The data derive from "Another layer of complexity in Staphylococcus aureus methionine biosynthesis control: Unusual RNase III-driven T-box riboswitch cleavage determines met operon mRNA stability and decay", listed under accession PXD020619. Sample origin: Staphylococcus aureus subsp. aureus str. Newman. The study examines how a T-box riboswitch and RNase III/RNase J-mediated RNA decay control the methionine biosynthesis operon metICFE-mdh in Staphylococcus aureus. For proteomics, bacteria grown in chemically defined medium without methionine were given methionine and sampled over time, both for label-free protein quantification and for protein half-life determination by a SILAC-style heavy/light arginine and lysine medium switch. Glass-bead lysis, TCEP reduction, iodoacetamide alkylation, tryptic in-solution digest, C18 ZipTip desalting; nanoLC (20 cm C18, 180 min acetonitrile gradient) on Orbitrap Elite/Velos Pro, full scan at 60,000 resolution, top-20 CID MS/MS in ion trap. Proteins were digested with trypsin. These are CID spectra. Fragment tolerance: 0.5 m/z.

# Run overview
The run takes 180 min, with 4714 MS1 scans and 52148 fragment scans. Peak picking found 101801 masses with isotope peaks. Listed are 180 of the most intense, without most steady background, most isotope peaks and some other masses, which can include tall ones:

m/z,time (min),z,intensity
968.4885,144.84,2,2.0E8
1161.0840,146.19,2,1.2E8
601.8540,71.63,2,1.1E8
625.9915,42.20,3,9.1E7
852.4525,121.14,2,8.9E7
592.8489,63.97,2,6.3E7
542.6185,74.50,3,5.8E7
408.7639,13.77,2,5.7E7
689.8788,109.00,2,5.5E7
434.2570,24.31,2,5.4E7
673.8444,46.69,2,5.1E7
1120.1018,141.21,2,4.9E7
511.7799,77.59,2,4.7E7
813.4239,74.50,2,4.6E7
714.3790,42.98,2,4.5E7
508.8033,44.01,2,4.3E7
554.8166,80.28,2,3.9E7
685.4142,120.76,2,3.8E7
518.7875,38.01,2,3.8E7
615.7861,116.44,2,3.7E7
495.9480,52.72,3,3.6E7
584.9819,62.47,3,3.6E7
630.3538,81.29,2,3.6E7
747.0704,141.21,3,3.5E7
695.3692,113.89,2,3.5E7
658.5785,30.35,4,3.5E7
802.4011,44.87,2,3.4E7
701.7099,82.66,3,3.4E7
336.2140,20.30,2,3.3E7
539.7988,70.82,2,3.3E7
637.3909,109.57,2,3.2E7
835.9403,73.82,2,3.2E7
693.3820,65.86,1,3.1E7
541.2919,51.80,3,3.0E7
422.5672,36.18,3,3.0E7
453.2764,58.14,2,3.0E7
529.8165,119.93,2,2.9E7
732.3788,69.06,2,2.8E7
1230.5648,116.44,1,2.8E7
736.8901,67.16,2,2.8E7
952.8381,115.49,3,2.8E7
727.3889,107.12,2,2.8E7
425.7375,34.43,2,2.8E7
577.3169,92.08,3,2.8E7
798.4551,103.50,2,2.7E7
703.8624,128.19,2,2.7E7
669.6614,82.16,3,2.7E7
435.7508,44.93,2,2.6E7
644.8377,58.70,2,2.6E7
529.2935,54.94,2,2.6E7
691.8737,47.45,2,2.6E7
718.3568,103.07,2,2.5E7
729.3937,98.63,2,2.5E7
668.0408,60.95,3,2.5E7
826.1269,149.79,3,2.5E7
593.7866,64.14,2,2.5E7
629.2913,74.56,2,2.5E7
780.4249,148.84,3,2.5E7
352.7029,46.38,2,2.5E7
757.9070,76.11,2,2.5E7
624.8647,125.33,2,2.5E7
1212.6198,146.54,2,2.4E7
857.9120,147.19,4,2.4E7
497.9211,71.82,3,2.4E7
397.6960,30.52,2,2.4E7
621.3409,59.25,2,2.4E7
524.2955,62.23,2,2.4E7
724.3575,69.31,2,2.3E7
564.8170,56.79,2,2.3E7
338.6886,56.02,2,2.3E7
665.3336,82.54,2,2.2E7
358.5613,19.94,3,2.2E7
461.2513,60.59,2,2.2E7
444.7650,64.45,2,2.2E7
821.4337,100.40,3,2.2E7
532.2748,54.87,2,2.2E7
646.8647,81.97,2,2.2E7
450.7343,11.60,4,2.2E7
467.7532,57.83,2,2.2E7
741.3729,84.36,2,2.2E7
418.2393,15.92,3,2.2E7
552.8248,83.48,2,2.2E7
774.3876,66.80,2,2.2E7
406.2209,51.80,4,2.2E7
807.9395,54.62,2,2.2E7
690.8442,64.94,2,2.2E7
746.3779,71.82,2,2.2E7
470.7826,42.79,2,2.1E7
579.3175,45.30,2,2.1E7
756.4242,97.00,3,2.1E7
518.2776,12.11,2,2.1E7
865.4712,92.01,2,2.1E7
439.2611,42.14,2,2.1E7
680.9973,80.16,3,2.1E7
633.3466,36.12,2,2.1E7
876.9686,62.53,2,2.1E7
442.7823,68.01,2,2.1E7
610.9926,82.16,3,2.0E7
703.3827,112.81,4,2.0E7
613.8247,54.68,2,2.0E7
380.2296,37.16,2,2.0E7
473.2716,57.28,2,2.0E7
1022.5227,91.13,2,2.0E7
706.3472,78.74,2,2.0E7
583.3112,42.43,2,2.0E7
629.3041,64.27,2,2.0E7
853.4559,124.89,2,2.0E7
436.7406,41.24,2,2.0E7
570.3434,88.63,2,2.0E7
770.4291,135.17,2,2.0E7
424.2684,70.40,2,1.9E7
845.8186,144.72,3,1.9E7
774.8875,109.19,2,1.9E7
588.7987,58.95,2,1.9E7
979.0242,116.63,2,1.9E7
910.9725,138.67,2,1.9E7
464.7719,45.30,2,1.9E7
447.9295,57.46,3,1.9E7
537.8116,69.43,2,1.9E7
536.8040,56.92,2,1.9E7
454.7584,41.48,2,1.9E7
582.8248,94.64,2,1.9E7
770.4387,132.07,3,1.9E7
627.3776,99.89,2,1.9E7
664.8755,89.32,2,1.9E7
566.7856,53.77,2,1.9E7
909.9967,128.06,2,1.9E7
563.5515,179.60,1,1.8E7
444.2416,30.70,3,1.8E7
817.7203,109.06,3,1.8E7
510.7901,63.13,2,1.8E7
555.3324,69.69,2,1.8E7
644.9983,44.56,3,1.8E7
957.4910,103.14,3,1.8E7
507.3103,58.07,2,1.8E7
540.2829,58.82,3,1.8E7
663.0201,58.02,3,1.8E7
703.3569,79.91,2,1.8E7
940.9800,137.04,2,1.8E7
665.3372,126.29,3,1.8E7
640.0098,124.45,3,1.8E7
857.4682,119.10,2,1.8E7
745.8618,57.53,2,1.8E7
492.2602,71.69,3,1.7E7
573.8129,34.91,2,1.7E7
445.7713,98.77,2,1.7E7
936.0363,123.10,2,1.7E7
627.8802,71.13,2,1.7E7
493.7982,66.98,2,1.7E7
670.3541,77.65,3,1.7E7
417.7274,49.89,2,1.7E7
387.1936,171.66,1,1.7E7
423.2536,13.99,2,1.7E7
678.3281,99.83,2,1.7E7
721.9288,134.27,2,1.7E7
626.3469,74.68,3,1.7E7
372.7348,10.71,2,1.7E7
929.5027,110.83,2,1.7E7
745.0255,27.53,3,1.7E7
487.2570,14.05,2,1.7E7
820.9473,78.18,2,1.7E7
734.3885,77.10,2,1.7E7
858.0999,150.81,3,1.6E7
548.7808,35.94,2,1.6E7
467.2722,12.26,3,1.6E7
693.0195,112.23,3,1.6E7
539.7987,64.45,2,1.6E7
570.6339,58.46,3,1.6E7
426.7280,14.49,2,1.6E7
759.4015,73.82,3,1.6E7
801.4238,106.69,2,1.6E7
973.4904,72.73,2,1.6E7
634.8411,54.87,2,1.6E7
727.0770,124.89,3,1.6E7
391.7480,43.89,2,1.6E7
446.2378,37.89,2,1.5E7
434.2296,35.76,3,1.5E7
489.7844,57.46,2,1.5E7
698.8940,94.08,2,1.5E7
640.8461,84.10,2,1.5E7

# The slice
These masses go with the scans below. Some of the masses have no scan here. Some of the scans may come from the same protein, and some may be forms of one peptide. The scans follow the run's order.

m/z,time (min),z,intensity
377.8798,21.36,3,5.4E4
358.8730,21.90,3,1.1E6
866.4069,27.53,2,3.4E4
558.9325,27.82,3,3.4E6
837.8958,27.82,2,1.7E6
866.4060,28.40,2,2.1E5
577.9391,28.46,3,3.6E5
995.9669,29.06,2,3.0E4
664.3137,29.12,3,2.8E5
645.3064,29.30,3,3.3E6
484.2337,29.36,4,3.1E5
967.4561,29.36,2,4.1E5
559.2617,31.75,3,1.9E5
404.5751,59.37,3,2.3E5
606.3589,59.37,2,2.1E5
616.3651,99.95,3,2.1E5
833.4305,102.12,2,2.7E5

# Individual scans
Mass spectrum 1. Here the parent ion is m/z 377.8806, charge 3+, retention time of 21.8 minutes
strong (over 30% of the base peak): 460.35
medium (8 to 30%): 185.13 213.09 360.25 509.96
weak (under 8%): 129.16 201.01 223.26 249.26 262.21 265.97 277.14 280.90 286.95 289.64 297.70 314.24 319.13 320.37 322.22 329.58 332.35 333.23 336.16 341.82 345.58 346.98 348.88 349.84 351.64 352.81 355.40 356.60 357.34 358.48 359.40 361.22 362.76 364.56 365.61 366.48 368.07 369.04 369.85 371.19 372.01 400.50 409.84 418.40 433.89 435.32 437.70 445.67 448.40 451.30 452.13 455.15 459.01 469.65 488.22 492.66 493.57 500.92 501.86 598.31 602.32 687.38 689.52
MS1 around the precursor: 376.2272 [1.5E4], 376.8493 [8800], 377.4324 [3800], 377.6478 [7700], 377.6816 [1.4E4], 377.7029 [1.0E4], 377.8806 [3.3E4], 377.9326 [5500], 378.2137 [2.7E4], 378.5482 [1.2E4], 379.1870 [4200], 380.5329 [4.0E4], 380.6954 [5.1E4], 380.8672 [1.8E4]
Fragment annotation: y3++ +LK[Carbamidomethyl]K at 223.26, y6++ +EED at 409.84, y7++ +T at 460.35, y8++ +V at 509.96, b2 +IV at 213.09, a2 at 185.13, precursor-H2O+++ at 372.01
Peptide: IVTEEDLK[Carbamidomethyl]K
Assignment confidence: very likely

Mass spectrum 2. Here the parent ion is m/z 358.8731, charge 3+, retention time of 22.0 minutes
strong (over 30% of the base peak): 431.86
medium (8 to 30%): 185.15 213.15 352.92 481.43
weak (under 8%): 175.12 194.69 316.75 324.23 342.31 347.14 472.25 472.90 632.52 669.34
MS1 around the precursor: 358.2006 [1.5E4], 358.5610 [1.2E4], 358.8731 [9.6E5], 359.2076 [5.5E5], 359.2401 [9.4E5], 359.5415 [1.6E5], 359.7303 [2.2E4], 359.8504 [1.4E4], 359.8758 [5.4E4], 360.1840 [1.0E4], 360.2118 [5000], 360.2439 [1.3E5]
Compared with scan 1, this peptide measures about 57.02 Da lighter. Recurring here: scan 1's b2. Shifted by that mass, divided by the ion's charge: scan 1's y3++ to 194.69, y7++ to 431.86, y8++ to 481.43.
Fragment annotation: y3++ +LKK at 194.69, y7++ at 431.86, y8++ +V at 481.43, b2 +IV at 213.15, y8-H2O++ at 472.25, a2 at 185.15, precursor-H2O+++ at 352.92
Peptide: IVTEEDLKK
Assignment confidence: near certain

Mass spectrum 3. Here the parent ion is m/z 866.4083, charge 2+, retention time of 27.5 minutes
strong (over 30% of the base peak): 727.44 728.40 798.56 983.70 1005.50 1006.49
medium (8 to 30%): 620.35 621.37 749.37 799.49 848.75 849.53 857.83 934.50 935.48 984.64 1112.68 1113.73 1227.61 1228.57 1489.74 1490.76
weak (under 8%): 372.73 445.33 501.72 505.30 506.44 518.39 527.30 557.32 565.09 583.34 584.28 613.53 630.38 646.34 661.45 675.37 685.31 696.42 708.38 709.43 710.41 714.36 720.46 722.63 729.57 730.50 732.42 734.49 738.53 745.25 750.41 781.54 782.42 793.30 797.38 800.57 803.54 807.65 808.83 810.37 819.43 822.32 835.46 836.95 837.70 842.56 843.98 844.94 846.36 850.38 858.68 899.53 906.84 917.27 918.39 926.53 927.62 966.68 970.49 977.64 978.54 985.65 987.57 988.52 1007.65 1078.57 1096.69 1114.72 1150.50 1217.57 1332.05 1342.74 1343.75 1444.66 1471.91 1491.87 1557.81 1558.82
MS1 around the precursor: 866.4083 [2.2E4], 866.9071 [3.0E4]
Fragment annotation: y5 at 630.38, y6 +P at 727.44, y7 +A at 798.56, y9 +GA at 926.53, y10 +G at 983.70, y11 +E at 1112.68, y12 +D at 1227.61, y13 +D at 1342.74, y14 +F at 1489.74, b4 at 505.30, b5 +D at 620.35, b6 +E at 749.37, b9 +GGA at 934.50, b10 +A at 1005.50, b14 at 1444.66, b15 +L at 1557.81, y6-NH3 at 710.41, y7-NH3 at 781.54, b6-NH3 at 732.42, b8-NH3 at 846.36, b10-H2O at 987.57, b10-NH3 at 988.52, a8 at 835.46, b4 isotope at 506.44, y6 isotope at 728.40, b6 isotope at 750.41, y7 isotope at 799.49, b9 isotope at 935.48, y10 isotope at 984.64, b10 isotope at 1006.49, y11 isotope at 1113.73, y13 isotope at 1343.75, y14 isotope at 1490.76
Peptide: [Carbamidomethyl]-GKFDDEGGAAPNNNLR
Assignment confidence: toss-up
Other contenders: GK[Carbamidomethyl]FDDEGGAAPNNNLR [long shot]
Positional isomers that this scan does not fully resolve.

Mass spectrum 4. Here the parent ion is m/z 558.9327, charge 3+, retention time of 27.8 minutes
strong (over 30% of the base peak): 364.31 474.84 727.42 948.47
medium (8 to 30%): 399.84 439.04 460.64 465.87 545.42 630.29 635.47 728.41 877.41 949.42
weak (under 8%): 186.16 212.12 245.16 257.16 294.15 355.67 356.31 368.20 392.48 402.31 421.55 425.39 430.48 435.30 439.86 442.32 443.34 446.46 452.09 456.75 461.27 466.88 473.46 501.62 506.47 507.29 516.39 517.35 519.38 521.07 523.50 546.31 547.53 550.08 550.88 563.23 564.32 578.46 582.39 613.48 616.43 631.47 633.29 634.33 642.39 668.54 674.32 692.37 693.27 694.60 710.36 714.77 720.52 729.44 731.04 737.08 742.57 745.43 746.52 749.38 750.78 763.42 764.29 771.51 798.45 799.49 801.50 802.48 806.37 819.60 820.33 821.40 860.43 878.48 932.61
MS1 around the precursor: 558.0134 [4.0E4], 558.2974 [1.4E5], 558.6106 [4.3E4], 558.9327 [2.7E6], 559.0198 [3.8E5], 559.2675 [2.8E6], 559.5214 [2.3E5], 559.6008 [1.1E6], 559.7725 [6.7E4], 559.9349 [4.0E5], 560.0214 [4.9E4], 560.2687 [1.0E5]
Fragment annotation: y4 at 516.39, y5 +N at 630.29, y6 +P at 727.42, y6++ at 364.31, y7 +A at 798.45, y7++ at 399.84, y14++ at 745.43, b2 +GK at 186.16, b5 +FDD at 563.23, b6 +E at 692.37, b9 +GGA at 877.41, b9++ at 439.04, b10 +A at 948.47, b10++ at 474.84, b15++ at 750.78, y6-NH3 at 710.36, b5-H2O at 545.42, b10-H2O++ at 465.87, y4 isotope at 517.35, y5 isotope at 631.47, b6 isotope at 693.27, y6 isotope at 728.41, y7 isotope at 799.49, b9 isotope at 878.48, b10 isotope at 949.42
Peptide: GKFDDEGGAAPNNNLR
Assignment confidence: near certain

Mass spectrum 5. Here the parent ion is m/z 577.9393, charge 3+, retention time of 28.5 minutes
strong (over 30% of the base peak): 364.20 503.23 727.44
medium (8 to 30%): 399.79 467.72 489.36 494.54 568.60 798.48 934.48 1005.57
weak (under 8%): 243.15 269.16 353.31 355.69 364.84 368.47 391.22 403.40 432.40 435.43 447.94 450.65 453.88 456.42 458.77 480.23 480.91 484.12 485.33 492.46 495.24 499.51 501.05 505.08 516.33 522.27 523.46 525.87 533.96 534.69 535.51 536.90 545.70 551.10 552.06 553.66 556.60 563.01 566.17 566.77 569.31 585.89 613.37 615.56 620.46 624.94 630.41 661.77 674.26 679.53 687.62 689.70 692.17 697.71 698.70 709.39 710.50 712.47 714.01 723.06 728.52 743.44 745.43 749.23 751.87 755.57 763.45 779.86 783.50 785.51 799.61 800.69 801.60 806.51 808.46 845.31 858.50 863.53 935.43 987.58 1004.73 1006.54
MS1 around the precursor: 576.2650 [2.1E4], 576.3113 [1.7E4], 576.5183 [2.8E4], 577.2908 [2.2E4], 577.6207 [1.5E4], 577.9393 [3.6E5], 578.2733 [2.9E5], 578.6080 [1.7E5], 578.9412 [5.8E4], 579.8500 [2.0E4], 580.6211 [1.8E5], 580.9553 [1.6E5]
Fragment annotation: y4 at 516.33, y5 +N at 630.41, y6 +P at 727.44, y6++ at 364.20, y7 +A at 798.48, y7++ at 399.79, y10++ +GGA at 492.46, y14++ at 745.43, b2 +[Carbamidomethyl]-GK at 243.15, b6 at 749.23, b8++ +GG at 432.40, b9 +A at 934.48, b9++ at 467.72, b10 +A at 1005.57, b10++ at 503.23, y6-NH3 at 710.50, b9-H2O++ at 458.77, b10-H2O++ at 494.54, y6 isotope at 728.52, y7 isotope at 799.61, b9 isotope at 935.43, b10 isotope at 1006.54
Peptide: [Carbamidomethyl]-GKFDDEGGAAPNNNLR
Assignment confidence: toss-up
Other contenders: GK[Carbamidomethyl]FDDEGGAAPNNNLR [long shot]
Positional isomers that this scan does not fully resolve.

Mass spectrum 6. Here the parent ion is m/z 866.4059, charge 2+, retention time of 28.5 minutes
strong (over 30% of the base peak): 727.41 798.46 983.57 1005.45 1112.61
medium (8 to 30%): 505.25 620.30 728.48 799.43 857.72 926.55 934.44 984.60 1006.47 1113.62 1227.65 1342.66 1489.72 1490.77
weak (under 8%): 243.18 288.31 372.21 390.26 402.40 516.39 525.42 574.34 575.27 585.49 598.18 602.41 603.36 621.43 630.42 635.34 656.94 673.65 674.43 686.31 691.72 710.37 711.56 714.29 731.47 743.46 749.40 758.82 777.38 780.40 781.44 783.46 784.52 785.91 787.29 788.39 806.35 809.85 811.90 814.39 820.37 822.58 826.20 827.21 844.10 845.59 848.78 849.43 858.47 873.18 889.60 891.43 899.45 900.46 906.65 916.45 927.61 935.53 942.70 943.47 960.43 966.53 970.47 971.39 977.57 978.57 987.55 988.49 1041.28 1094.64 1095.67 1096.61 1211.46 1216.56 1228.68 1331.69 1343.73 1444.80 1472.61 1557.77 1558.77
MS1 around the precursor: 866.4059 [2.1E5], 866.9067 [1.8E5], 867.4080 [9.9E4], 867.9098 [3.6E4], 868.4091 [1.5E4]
Against scan 4, the neutral mass is about 57.02 Da heavier. Recurring here: scan 4's y4, y5, y6 and y7. Shifted by that mass: scan 4's b5 to 620.30, b6 to 749.40, b9 to 934.44, b10 to 1005.45.
Fragment annotation: y3 +NLR at 402.40, y4 +N at 516.39, y5 +N at 630.42, y6 +P at 727.41, y7 +A at 798.46, y9 +GA at 926.55, y10 +G at 983.57, y11 +E at 1112.61, y12 +D at 1227.65, y13 +D at 1342.66, y14 +F at 1489.72, b3 +[Carbamidomethyl]-GKF at 390.26, b4 +D at 505.25, b5 +D at 620.30, b6 +E at 749.40, b7 +G at 806.35, b9 +GA at 934.44, b10 +A at 1005.45, b15 at 1557.77, y6-NH3 at 710.37, y7-NH3 at 781.44, y11-H2O at 1094.64, y11-NH3 at 1095.67, y14-NH3 at 1472.61, b3-H2O at 372.21, b5-H2O at 602.41, b6-H2O at 731.47, b7-H2O at 788.39, b9-H2O at 916.45, b10-H2O at 987.55, a10 at 977.57, precursor-H2O++ at 857.72, b5 isotope at 621.43, y6-NH3 isotope at 711.56, y6 isotope at 728.48, y7 isotope at 799.43, y9 isotope at 927.61, b9 isotope at 935.53, y10 isotope at 984.60, b10 isotope at 1006.47, y11-NH3 isotope at 1096.61, y11 isotope at 1113.62, y12 isotope at 1228.68, y13 isotope at 1343.73, y14 isotope at 1490.77, b15 isotope at 1558.77
Peptide: [Carbamidomethyl]-GKFDDEGGAAPNNNLR
Assignment confidence: likely
Other contenders: GK[Carbamidomethyl]FDDEGGAAPNNNLR [long shot]
Positional isomers that this scan does not fully resolve.

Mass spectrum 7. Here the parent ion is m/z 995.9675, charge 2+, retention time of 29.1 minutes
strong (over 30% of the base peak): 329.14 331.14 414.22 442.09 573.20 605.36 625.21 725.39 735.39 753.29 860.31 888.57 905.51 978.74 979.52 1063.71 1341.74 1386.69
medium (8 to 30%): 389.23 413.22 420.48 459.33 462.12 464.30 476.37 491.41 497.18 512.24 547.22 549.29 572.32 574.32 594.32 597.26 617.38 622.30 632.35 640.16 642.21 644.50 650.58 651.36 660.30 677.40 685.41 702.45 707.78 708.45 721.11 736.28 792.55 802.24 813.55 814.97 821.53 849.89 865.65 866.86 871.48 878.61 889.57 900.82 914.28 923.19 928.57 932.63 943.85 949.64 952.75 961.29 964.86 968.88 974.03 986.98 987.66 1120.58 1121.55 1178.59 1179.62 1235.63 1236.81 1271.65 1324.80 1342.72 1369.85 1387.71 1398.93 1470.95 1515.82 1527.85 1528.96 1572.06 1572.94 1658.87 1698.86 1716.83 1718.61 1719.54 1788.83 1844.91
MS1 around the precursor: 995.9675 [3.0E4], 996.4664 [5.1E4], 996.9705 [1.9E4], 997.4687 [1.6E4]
Fragment annotation: y3 +IEK at 389.23, y4 +S at 476.37, y5 +E at 605.36, y7 +TD at 821.53, y8 +K at 949.64, y9 +N at 1063.71, y10 +D at 1178.59, y11 +Y at 1341.74, y12 +E at 1470.95, y14++ +FT at 860.31, y15++ +K[Carbamidomethyl] at 952.75, b3 +SK[Carbamidomethyl]F at 420.48, b5 +TE at 650.58, b6 +Y at 813.55, b7 +D at 928.57, b10 +NKT at 1271.65, b11 +D at 1386.69, b12 +E at 1515.82, b15 +SIE at 1844.91, y4-NH3 at 459.33, y6-H2O at 702.45, b5-H2O at 632.35, b14-NH3 at 1698.86, a5 at 622.30, precursor-H2O++ at 986.98, y11 isotope at 1342.72, b11 isotope at 1387.71
Peptide: SK[Carbamidomethyl]FTEYDNKTDESIEK
Assignment confidence: long shot
Other contenders: [Carbamidomethyl]-SKFTEYDNKTDESIEK [long shot]; SKFTE[Carbamidomethyl]YDNKTDESIEK [long shot]
Positional isomers that this scan does not fully resolve.

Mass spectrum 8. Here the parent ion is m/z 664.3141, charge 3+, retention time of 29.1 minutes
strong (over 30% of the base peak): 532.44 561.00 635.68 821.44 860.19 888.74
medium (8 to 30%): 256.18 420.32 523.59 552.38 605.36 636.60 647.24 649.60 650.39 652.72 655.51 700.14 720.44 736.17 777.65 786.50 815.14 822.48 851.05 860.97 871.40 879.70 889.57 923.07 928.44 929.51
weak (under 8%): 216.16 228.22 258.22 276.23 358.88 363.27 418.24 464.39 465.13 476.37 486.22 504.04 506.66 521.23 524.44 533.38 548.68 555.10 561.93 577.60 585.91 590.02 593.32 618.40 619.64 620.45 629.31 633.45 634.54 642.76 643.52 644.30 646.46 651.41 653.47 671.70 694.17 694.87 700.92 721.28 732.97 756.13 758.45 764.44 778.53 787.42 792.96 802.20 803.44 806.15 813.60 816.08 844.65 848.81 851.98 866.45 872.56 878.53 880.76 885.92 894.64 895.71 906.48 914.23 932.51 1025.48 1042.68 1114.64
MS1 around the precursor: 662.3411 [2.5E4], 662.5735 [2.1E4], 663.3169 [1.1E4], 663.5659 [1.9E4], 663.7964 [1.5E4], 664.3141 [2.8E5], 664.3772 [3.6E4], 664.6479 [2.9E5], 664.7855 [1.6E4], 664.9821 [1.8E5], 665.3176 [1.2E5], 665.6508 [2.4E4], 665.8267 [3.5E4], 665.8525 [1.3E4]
Fragment annotation: y2 +EK at 276.23, y4 +SI at 476.37, y5 +E at 605.36, y6 +D at 720.44, y7 +T at 821.44, y9++ +NK at 532.44, y12++ +EYD at 736.17, y13++ +T at 786.50, y14++ +F at 860.19, b3 +[Carbamidomethyl]-SKF at 420.32, b4 +T at 521.23, b7 +EYD at 928.44, b15++ at 923.07, y2-H2O at 258.22, y14-H2O++ at 851.05, b2-NH3 at 256.18, y6 isotope at 721.28, y7 isotope at 822.48, b7 isotope at 929.51
Peptide: [Carbamidomethyl]-SKFTEYDNKTDESIEK
Assignment confidence: long shot
Other contenders: SKFTEYD[Carbamidomethyl]NKTDESIEK [long shot]; SK[Carbamidomethyl]FTEYDNKTDESIEK [long shot]
Positional isomers that this scan does not fully resolve.

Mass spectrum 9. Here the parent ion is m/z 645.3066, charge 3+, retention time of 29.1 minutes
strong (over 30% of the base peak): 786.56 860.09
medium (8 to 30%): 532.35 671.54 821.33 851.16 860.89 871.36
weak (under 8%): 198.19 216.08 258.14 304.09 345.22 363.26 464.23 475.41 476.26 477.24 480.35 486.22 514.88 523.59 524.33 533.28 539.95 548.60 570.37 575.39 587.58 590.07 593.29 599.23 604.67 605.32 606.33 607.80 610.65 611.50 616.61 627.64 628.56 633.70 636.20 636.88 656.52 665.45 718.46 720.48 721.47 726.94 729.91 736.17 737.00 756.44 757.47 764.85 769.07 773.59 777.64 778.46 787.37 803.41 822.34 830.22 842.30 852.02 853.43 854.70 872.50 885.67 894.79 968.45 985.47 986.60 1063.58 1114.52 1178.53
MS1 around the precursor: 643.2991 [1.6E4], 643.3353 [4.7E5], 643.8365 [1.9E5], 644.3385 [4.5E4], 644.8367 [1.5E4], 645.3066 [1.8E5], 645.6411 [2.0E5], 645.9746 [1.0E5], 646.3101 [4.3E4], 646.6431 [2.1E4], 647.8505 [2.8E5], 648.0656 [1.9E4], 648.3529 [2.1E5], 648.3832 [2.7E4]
Fragment annotation: y4 at 476.26, y5 +E at 605.32, y7 +TD at 821.33, y9++ +NK at 532.35, y10++ +D at 590.07, y11++ +Y at 671.54, y13++ +TE at 786.56, y14++ +F at 860.09, b2 +SK at 216.08, b3 +F at 363.26, b5 +TE at 593.29, b7 +YD at 871.36, b11++ at 665.45, y14-H2O++ at 851.16, y4 isotope at 477.24, y5 isotope at 606.33, y7 isotope at 822.34, b7 isotope at 872.50
Peptide: SKFTEYDNKTDESIEK
Assignment confidence: near certain

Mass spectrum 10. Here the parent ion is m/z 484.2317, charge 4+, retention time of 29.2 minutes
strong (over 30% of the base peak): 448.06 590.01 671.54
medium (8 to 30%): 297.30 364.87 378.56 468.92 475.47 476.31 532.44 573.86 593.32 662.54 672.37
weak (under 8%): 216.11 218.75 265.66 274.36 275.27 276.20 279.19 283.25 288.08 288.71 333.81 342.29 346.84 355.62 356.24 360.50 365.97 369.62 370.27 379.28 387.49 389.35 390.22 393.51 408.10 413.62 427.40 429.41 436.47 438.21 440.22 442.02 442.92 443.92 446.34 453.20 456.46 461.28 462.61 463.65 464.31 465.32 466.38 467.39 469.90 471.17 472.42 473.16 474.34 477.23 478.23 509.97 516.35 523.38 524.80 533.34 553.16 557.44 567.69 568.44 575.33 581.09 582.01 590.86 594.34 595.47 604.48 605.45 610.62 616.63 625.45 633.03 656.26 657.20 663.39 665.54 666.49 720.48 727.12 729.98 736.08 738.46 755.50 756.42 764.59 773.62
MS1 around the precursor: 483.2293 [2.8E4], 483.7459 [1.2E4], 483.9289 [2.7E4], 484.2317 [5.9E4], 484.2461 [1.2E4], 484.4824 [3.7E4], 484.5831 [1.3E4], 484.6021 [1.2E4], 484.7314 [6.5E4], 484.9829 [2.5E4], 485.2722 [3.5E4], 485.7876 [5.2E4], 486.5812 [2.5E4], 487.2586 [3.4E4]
The same neutral mass as scan 9, at another charge and at about the same time. Recurring here: that scan's b2, b5, y5, y9++, y10++ and y11++.
Fragment annotation: y3 +IEK at 389.35, y5 +ES at 605.45, y8++ +KTD at 475.47, y9++ +N at 532.44, y10++ +D at 590.01, y11++ +Y at 671.54, y11+++ at 448.06, y14+++ +FTE at 573.86, b2 +SK at 216.11, b4 +FT at 464.31, b5 +E at 593.32, b5++ at 297.30, b6 +Y at 756.42, b6++ at 378.56, y11-H2O++ at 662.54, b4 isotope at 465.32, b5 isotope at 594.34
Peptide: SKFTEYDNKTDESIEK
Assignment confidence: near certain

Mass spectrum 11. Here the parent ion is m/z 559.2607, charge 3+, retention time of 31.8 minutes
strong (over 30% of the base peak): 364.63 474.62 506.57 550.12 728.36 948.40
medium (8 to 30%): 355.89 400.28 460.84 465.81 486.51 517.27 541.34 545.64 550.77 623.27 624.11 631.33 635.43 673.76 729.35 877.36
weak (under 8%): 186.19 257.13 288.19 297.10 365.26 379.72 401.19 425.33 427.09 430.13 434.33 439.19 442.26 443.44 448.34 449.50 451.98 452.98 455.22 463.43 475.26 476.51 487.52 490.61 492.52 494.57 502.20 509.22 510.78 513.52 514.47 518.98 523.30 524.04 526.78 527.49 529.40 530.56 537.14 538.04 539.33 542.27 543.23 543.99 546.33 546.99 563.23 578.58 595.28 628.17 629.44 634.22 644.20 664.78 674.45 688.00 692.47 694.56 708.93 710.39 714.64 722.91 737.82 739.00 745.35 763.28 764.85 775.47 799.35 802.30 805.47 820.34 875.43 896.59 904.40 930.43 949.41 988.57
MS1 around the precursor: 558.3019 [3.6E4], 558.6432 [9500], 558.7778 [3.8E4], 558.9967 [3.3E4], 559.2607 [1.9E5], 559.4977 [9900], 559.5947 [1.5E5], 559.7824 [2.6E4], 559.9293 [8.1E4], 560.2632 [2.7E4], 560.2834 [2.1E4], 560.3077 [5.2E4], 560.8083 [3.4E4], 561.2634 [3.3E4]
Fragment annotation: y2 +LR at 288.19, y4 +NN[Deamidated] at 517.27, y5 +N at 631.33, y6 +P at 728.36, y6++ at 364.63, y7 +A at 799.35, y7++ at 400.28, b2 +GK at 186.19, b5 +FDD at 563.23, b9 at 877.36, b10 +A at 948.40, b10++ at 474.62, b10-H2O++ at 465.81, y6 isotope at 729.35, b10 isotope at 949.41
Peptide: GKFDDEGGAAPNNN[Deamidated]LR
Assignment confidence: toss-up
Other contenders: GKFDDEGGAAPNN[Deamidated]NLR [toss-up]
Positional isomers that this scan does not fully resolve.

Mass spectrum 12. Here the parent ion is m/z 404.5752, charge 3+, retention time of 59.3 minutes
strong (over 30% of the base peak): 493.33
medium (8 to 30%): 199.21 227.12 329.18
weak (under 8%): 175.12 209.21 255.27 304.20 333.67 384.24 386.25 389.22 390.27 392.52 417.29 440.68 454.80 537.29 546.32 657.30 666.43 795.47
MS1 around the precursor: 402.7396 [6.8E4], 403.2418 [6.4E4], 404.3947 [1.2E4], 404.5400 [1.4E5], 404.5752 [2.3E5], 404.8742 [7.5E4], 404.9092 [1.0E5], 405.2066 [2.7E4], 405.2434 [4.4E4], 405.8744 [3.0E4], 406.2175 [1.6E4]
Fragment annotation: y2 +ER at 304.20, y8++ at 493.33, y8+++ at 329.18, b2 +IL at 227.12, a2 at 199.21
Peptide: ILPILSDRER
Assignment confidence: very likely

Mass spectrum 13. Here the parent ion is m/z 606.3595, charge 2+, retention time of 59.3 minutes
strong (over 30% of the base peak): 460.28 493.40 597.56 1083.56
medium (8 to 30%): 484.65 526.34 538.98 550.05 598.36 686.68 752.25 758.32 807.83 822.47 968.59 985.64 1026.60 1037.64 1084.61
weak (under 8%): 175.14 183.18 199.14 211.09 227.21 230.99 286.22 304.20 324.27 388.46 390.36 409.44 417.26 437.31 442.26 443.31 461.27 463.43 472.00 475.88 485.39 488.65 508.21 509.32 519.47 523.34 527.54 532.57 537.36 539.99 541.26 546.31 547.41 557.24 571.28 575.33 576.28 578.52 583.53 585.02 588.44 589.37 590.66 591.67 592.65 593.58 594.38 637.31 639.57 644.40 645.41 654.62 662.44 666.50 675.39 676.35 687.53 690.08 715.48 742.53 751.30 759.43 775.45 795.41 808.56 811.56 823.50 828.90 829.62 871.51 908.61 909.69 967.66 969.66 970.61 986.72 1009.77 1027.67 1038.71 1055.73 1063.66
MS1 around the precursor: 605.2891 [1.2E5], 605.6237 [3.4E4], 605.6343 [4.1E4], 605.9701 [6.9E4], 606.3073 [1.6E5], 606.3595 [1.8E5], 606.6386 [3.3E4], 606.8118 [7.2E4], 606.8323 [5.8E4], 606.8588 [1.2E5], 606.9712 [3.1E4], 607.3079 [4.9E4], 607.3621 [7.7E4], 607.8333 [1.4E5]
The same neutral mass as scan 12, in a different charge state and at about the same time. Recurring here: scan 12's b2, y2 and y8++.
Fragment annotation: y1 +R at 175.14, y2 +E at 304.20, y3 +R at 460.28, y4 +D at 575.33, y5 +S at 662.44, y6 +L at 775.45, y8 +PI at 985.64, y8++ at 493.40, y9++ +L at 550.05, b2 +IL at 227.21, b3 +P at 324.27, b4 +I at 437.31, b8 at 908.61, b9 +E at 1037.64, y2-H2O at 286.22, y3-H2O at 442.26, y5-H2O at 644.40, y6-NH3 at 758.32, y8-NH3 at 968.59, a2 at 199.14, precursor-H2O++ at 597.56, y3 isotope at 461.27, y6-NH3 isotope at 759.43, b8 isotope at 909.69, y8-NH3 isotope at 969.66, y8 isotope at 986.72, b9 isotope at 1038.71
Peptide: ILPILSDRER
Assignment confidence: near certain

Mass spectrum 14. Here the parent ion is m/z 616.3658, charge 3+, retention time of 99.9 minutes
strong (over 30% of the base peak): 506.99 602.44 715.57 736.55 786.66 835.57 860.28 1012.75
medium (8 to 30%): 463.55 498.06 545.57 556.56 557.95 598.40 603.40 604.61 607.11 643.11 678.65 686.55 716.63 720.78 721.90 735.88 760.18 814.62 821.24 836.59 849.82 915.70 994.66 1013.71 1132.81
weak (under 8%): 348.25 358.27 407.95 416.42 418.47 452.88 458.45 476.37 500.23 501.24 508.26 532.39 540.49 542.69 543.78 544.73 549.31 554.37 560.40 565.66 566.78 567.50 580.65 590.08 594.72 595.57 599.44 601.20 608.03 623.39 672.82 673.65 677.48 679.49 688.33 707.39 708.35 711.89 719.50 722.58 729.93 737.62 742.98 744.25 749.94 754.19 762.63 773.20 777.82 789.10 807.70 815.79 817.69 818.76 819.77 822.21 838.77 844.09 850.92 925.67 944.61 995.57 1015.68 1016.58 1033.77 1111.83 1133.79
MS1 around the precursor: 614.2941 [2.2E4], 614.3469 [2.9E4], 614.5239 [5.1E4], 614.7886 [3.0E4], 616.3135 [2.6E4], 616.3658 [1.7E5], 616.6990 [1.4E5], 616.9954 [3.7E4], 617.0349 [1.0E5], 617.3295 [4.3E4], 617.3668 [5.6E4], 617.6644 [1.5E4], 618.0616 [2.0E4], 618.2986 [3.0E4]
Fragment annotation: y3 +IKR at 416.42, y4 +E at 545.57, y5 +G at 602.44, y6 +I at 715.57, y7 +V at 814.62, y8 +T at 915.70, y9 +P at 1012.75, y9++ at 506.99, y10 +V at 1111.83, y10++ at 556.56, y12++ +FL at 686.55, y14++ +EA at 786.66, y15++ +F at 860.28, b4 at 476.37, b5 +F at 623.39, b6 +L at 736.55, b7 +V at 835.57, b9 +PT at 1033.77, b10 +V at 1132.81, y9-H2O++ at 498.06, b6-NH3 at 719.50, b10-H2O++ at 557.95, b12-H2O++ at 643.11, y5 isotope at 603.40, b6 isotope at 737.62, y7 isotope at 815.79, b7 isotope at 836.59, y9 isotope at 1013.71, b10 isotope at 1133.79
Peptide: KFEAFLVPTVIGEIKR
Assignment confidence: near certain

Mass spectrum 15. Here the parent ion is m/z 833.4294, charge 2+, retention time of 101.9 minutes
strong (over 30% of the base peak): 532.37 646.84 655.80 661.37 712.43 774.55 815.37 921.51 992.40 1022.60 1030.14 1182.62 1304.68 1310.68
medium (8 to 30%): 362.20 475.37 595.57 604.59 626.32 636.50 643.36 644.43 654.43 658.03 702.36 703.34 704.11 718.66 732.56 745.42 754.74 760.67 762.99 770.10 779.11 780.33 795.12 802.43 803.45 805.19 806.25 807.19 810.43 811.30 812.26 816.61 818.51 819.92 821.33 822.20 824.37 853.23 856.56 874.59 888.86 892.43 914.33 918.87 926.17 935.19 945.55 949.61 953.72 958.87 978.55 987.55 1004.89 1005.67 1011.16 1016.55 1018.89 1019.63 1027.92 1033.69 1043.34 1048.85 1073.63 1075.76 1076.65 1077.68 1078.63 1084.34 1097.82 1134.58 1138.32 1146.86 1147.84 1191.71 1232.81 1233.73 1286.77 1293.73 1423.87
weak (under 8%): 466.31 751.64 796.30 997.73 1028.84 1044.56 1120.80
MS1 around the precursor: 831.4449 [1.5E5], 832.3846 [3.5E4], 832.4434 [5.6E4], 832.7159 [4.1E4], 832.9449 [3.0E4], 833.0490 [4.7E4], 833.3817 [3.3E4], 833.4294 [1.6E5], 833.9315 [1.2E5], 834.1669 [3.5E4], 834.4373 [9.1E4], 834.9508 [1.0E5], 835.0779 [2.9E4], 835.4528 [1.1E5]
Fragment annotation: y3 +SQK at 362.20, y4 +L at 475.37, y5 +G at 532.37, y6 +E at 661.37, y7 +I at 774.55, y8 +F at 921.51, y9 +T at 1022.60, y10 +C[Carbamidomethyl] at 1182.62, y11 +Q at 1310.68, y11++ at 655.80, y12 +I at 1423.87, y12++ at 712.43, b5 at 644.43, b6 +T at 745.42, b7 +F at 892.43, b9 +IE at 1134.58, b11 +GL at 1304.68, y6-H2O at 643.36, b4-H2O at 466.31, b5-H2O at 626.32, b8-H2O at 987.55, b11-H2O at 1286.77, precursor-H2O++ at 824.37
Peptide: EIIQC[Carbamidomethyl]TFIEGLSQK
Assignment confidence: near certain

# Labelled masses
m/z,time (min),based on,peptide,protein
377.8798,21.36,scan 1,IVTEEDLK[Carbamidomethyl]K,Uncharacterized protein (A0A0H3K8U0)
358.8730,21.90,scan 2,IVTEEDLKK,Uncharacterized protein (A0A0H3K8U0)
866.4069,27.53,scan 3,[Carbamidomethyl]-GKFDDEGGAAPNNNLR (only a guess),"Uncharacterized protein (A0A0H3K8U0), if the peptide is right"
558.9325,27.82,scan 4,GKFDDEGGAAPNNNLR,Uncharacterized protein (A0A0H3K8U0)
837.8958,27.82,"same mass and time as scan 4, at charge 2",GKFDDEGGAAPNNNLR,Uncharacterized protein (A0A0H3K8U0)
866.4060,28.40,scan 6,[Carbamidomethyl]-GKFDDEGGAAPNNNLR (site uncertain),Uncharacterized protein (A0A0H3K8U0)
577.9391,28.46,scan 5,[Carbamidomethyl]-GKFDDEGGAAPNNNLR (only a guess),"Uncharacterized protein (A0A0H3K8U0), if the peptide is right"
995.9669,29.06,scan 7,SK[Carbamidomethyl]FTEYDNKTDESIEK (only a guess),"Uncharacterized protein (A0A0H3K8U0), if the peptide is right"
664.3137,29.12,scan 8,[Carbamidomethyl]-SKFTEYDNKTDESIEK (only a guess),"Uncharacterized protein (A0A0H3K8U0), if the peptide is right"
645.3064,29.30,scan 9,SKFTEYDNKTDESIEK,Uncharacterized protein (A0A0H3K8U0)
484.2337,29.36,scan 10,SKFTEYDNKTDESIEK,Uncharacterized protein (A0A0H3K8U0)
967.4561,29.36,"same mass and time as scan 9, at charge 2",SKFTEYDNKTDESIEK,Uncharacterized protein (A0A0H3K8U0)
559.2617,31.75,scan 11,GKFDDEGGAAPNNN[Deamidated]LR (site uncertain),Uncharacterized protein (A0A0H3K8U0)
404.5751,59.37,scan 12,ILPILSDRER,sigB
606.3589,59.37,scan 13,ILPILSDRER,sigB
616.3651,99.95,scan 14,KFEAFLVPTVIGEIKR,sigB
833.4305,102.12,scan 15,EIIQC[Carbamidomethyl]TFIEGLSQK,sigB

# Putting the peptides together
- Scans 1, 2, 4, 6, 9, 10 and 11: 3 peptides of Uncharacterized protein (NWMN_1645, A0A0H3K8U0). These scans cover residues 91-131 of its 140 residues. Scans 3, 5, 7 and 8 may belong here too.
- Scans 12, 13, 14 and 15: 3 peptides of RNA polymerase sigma factor (sigB, A0A0H3K9K0). These scans cover residues 82-97 and 203-226 of its 256 residues.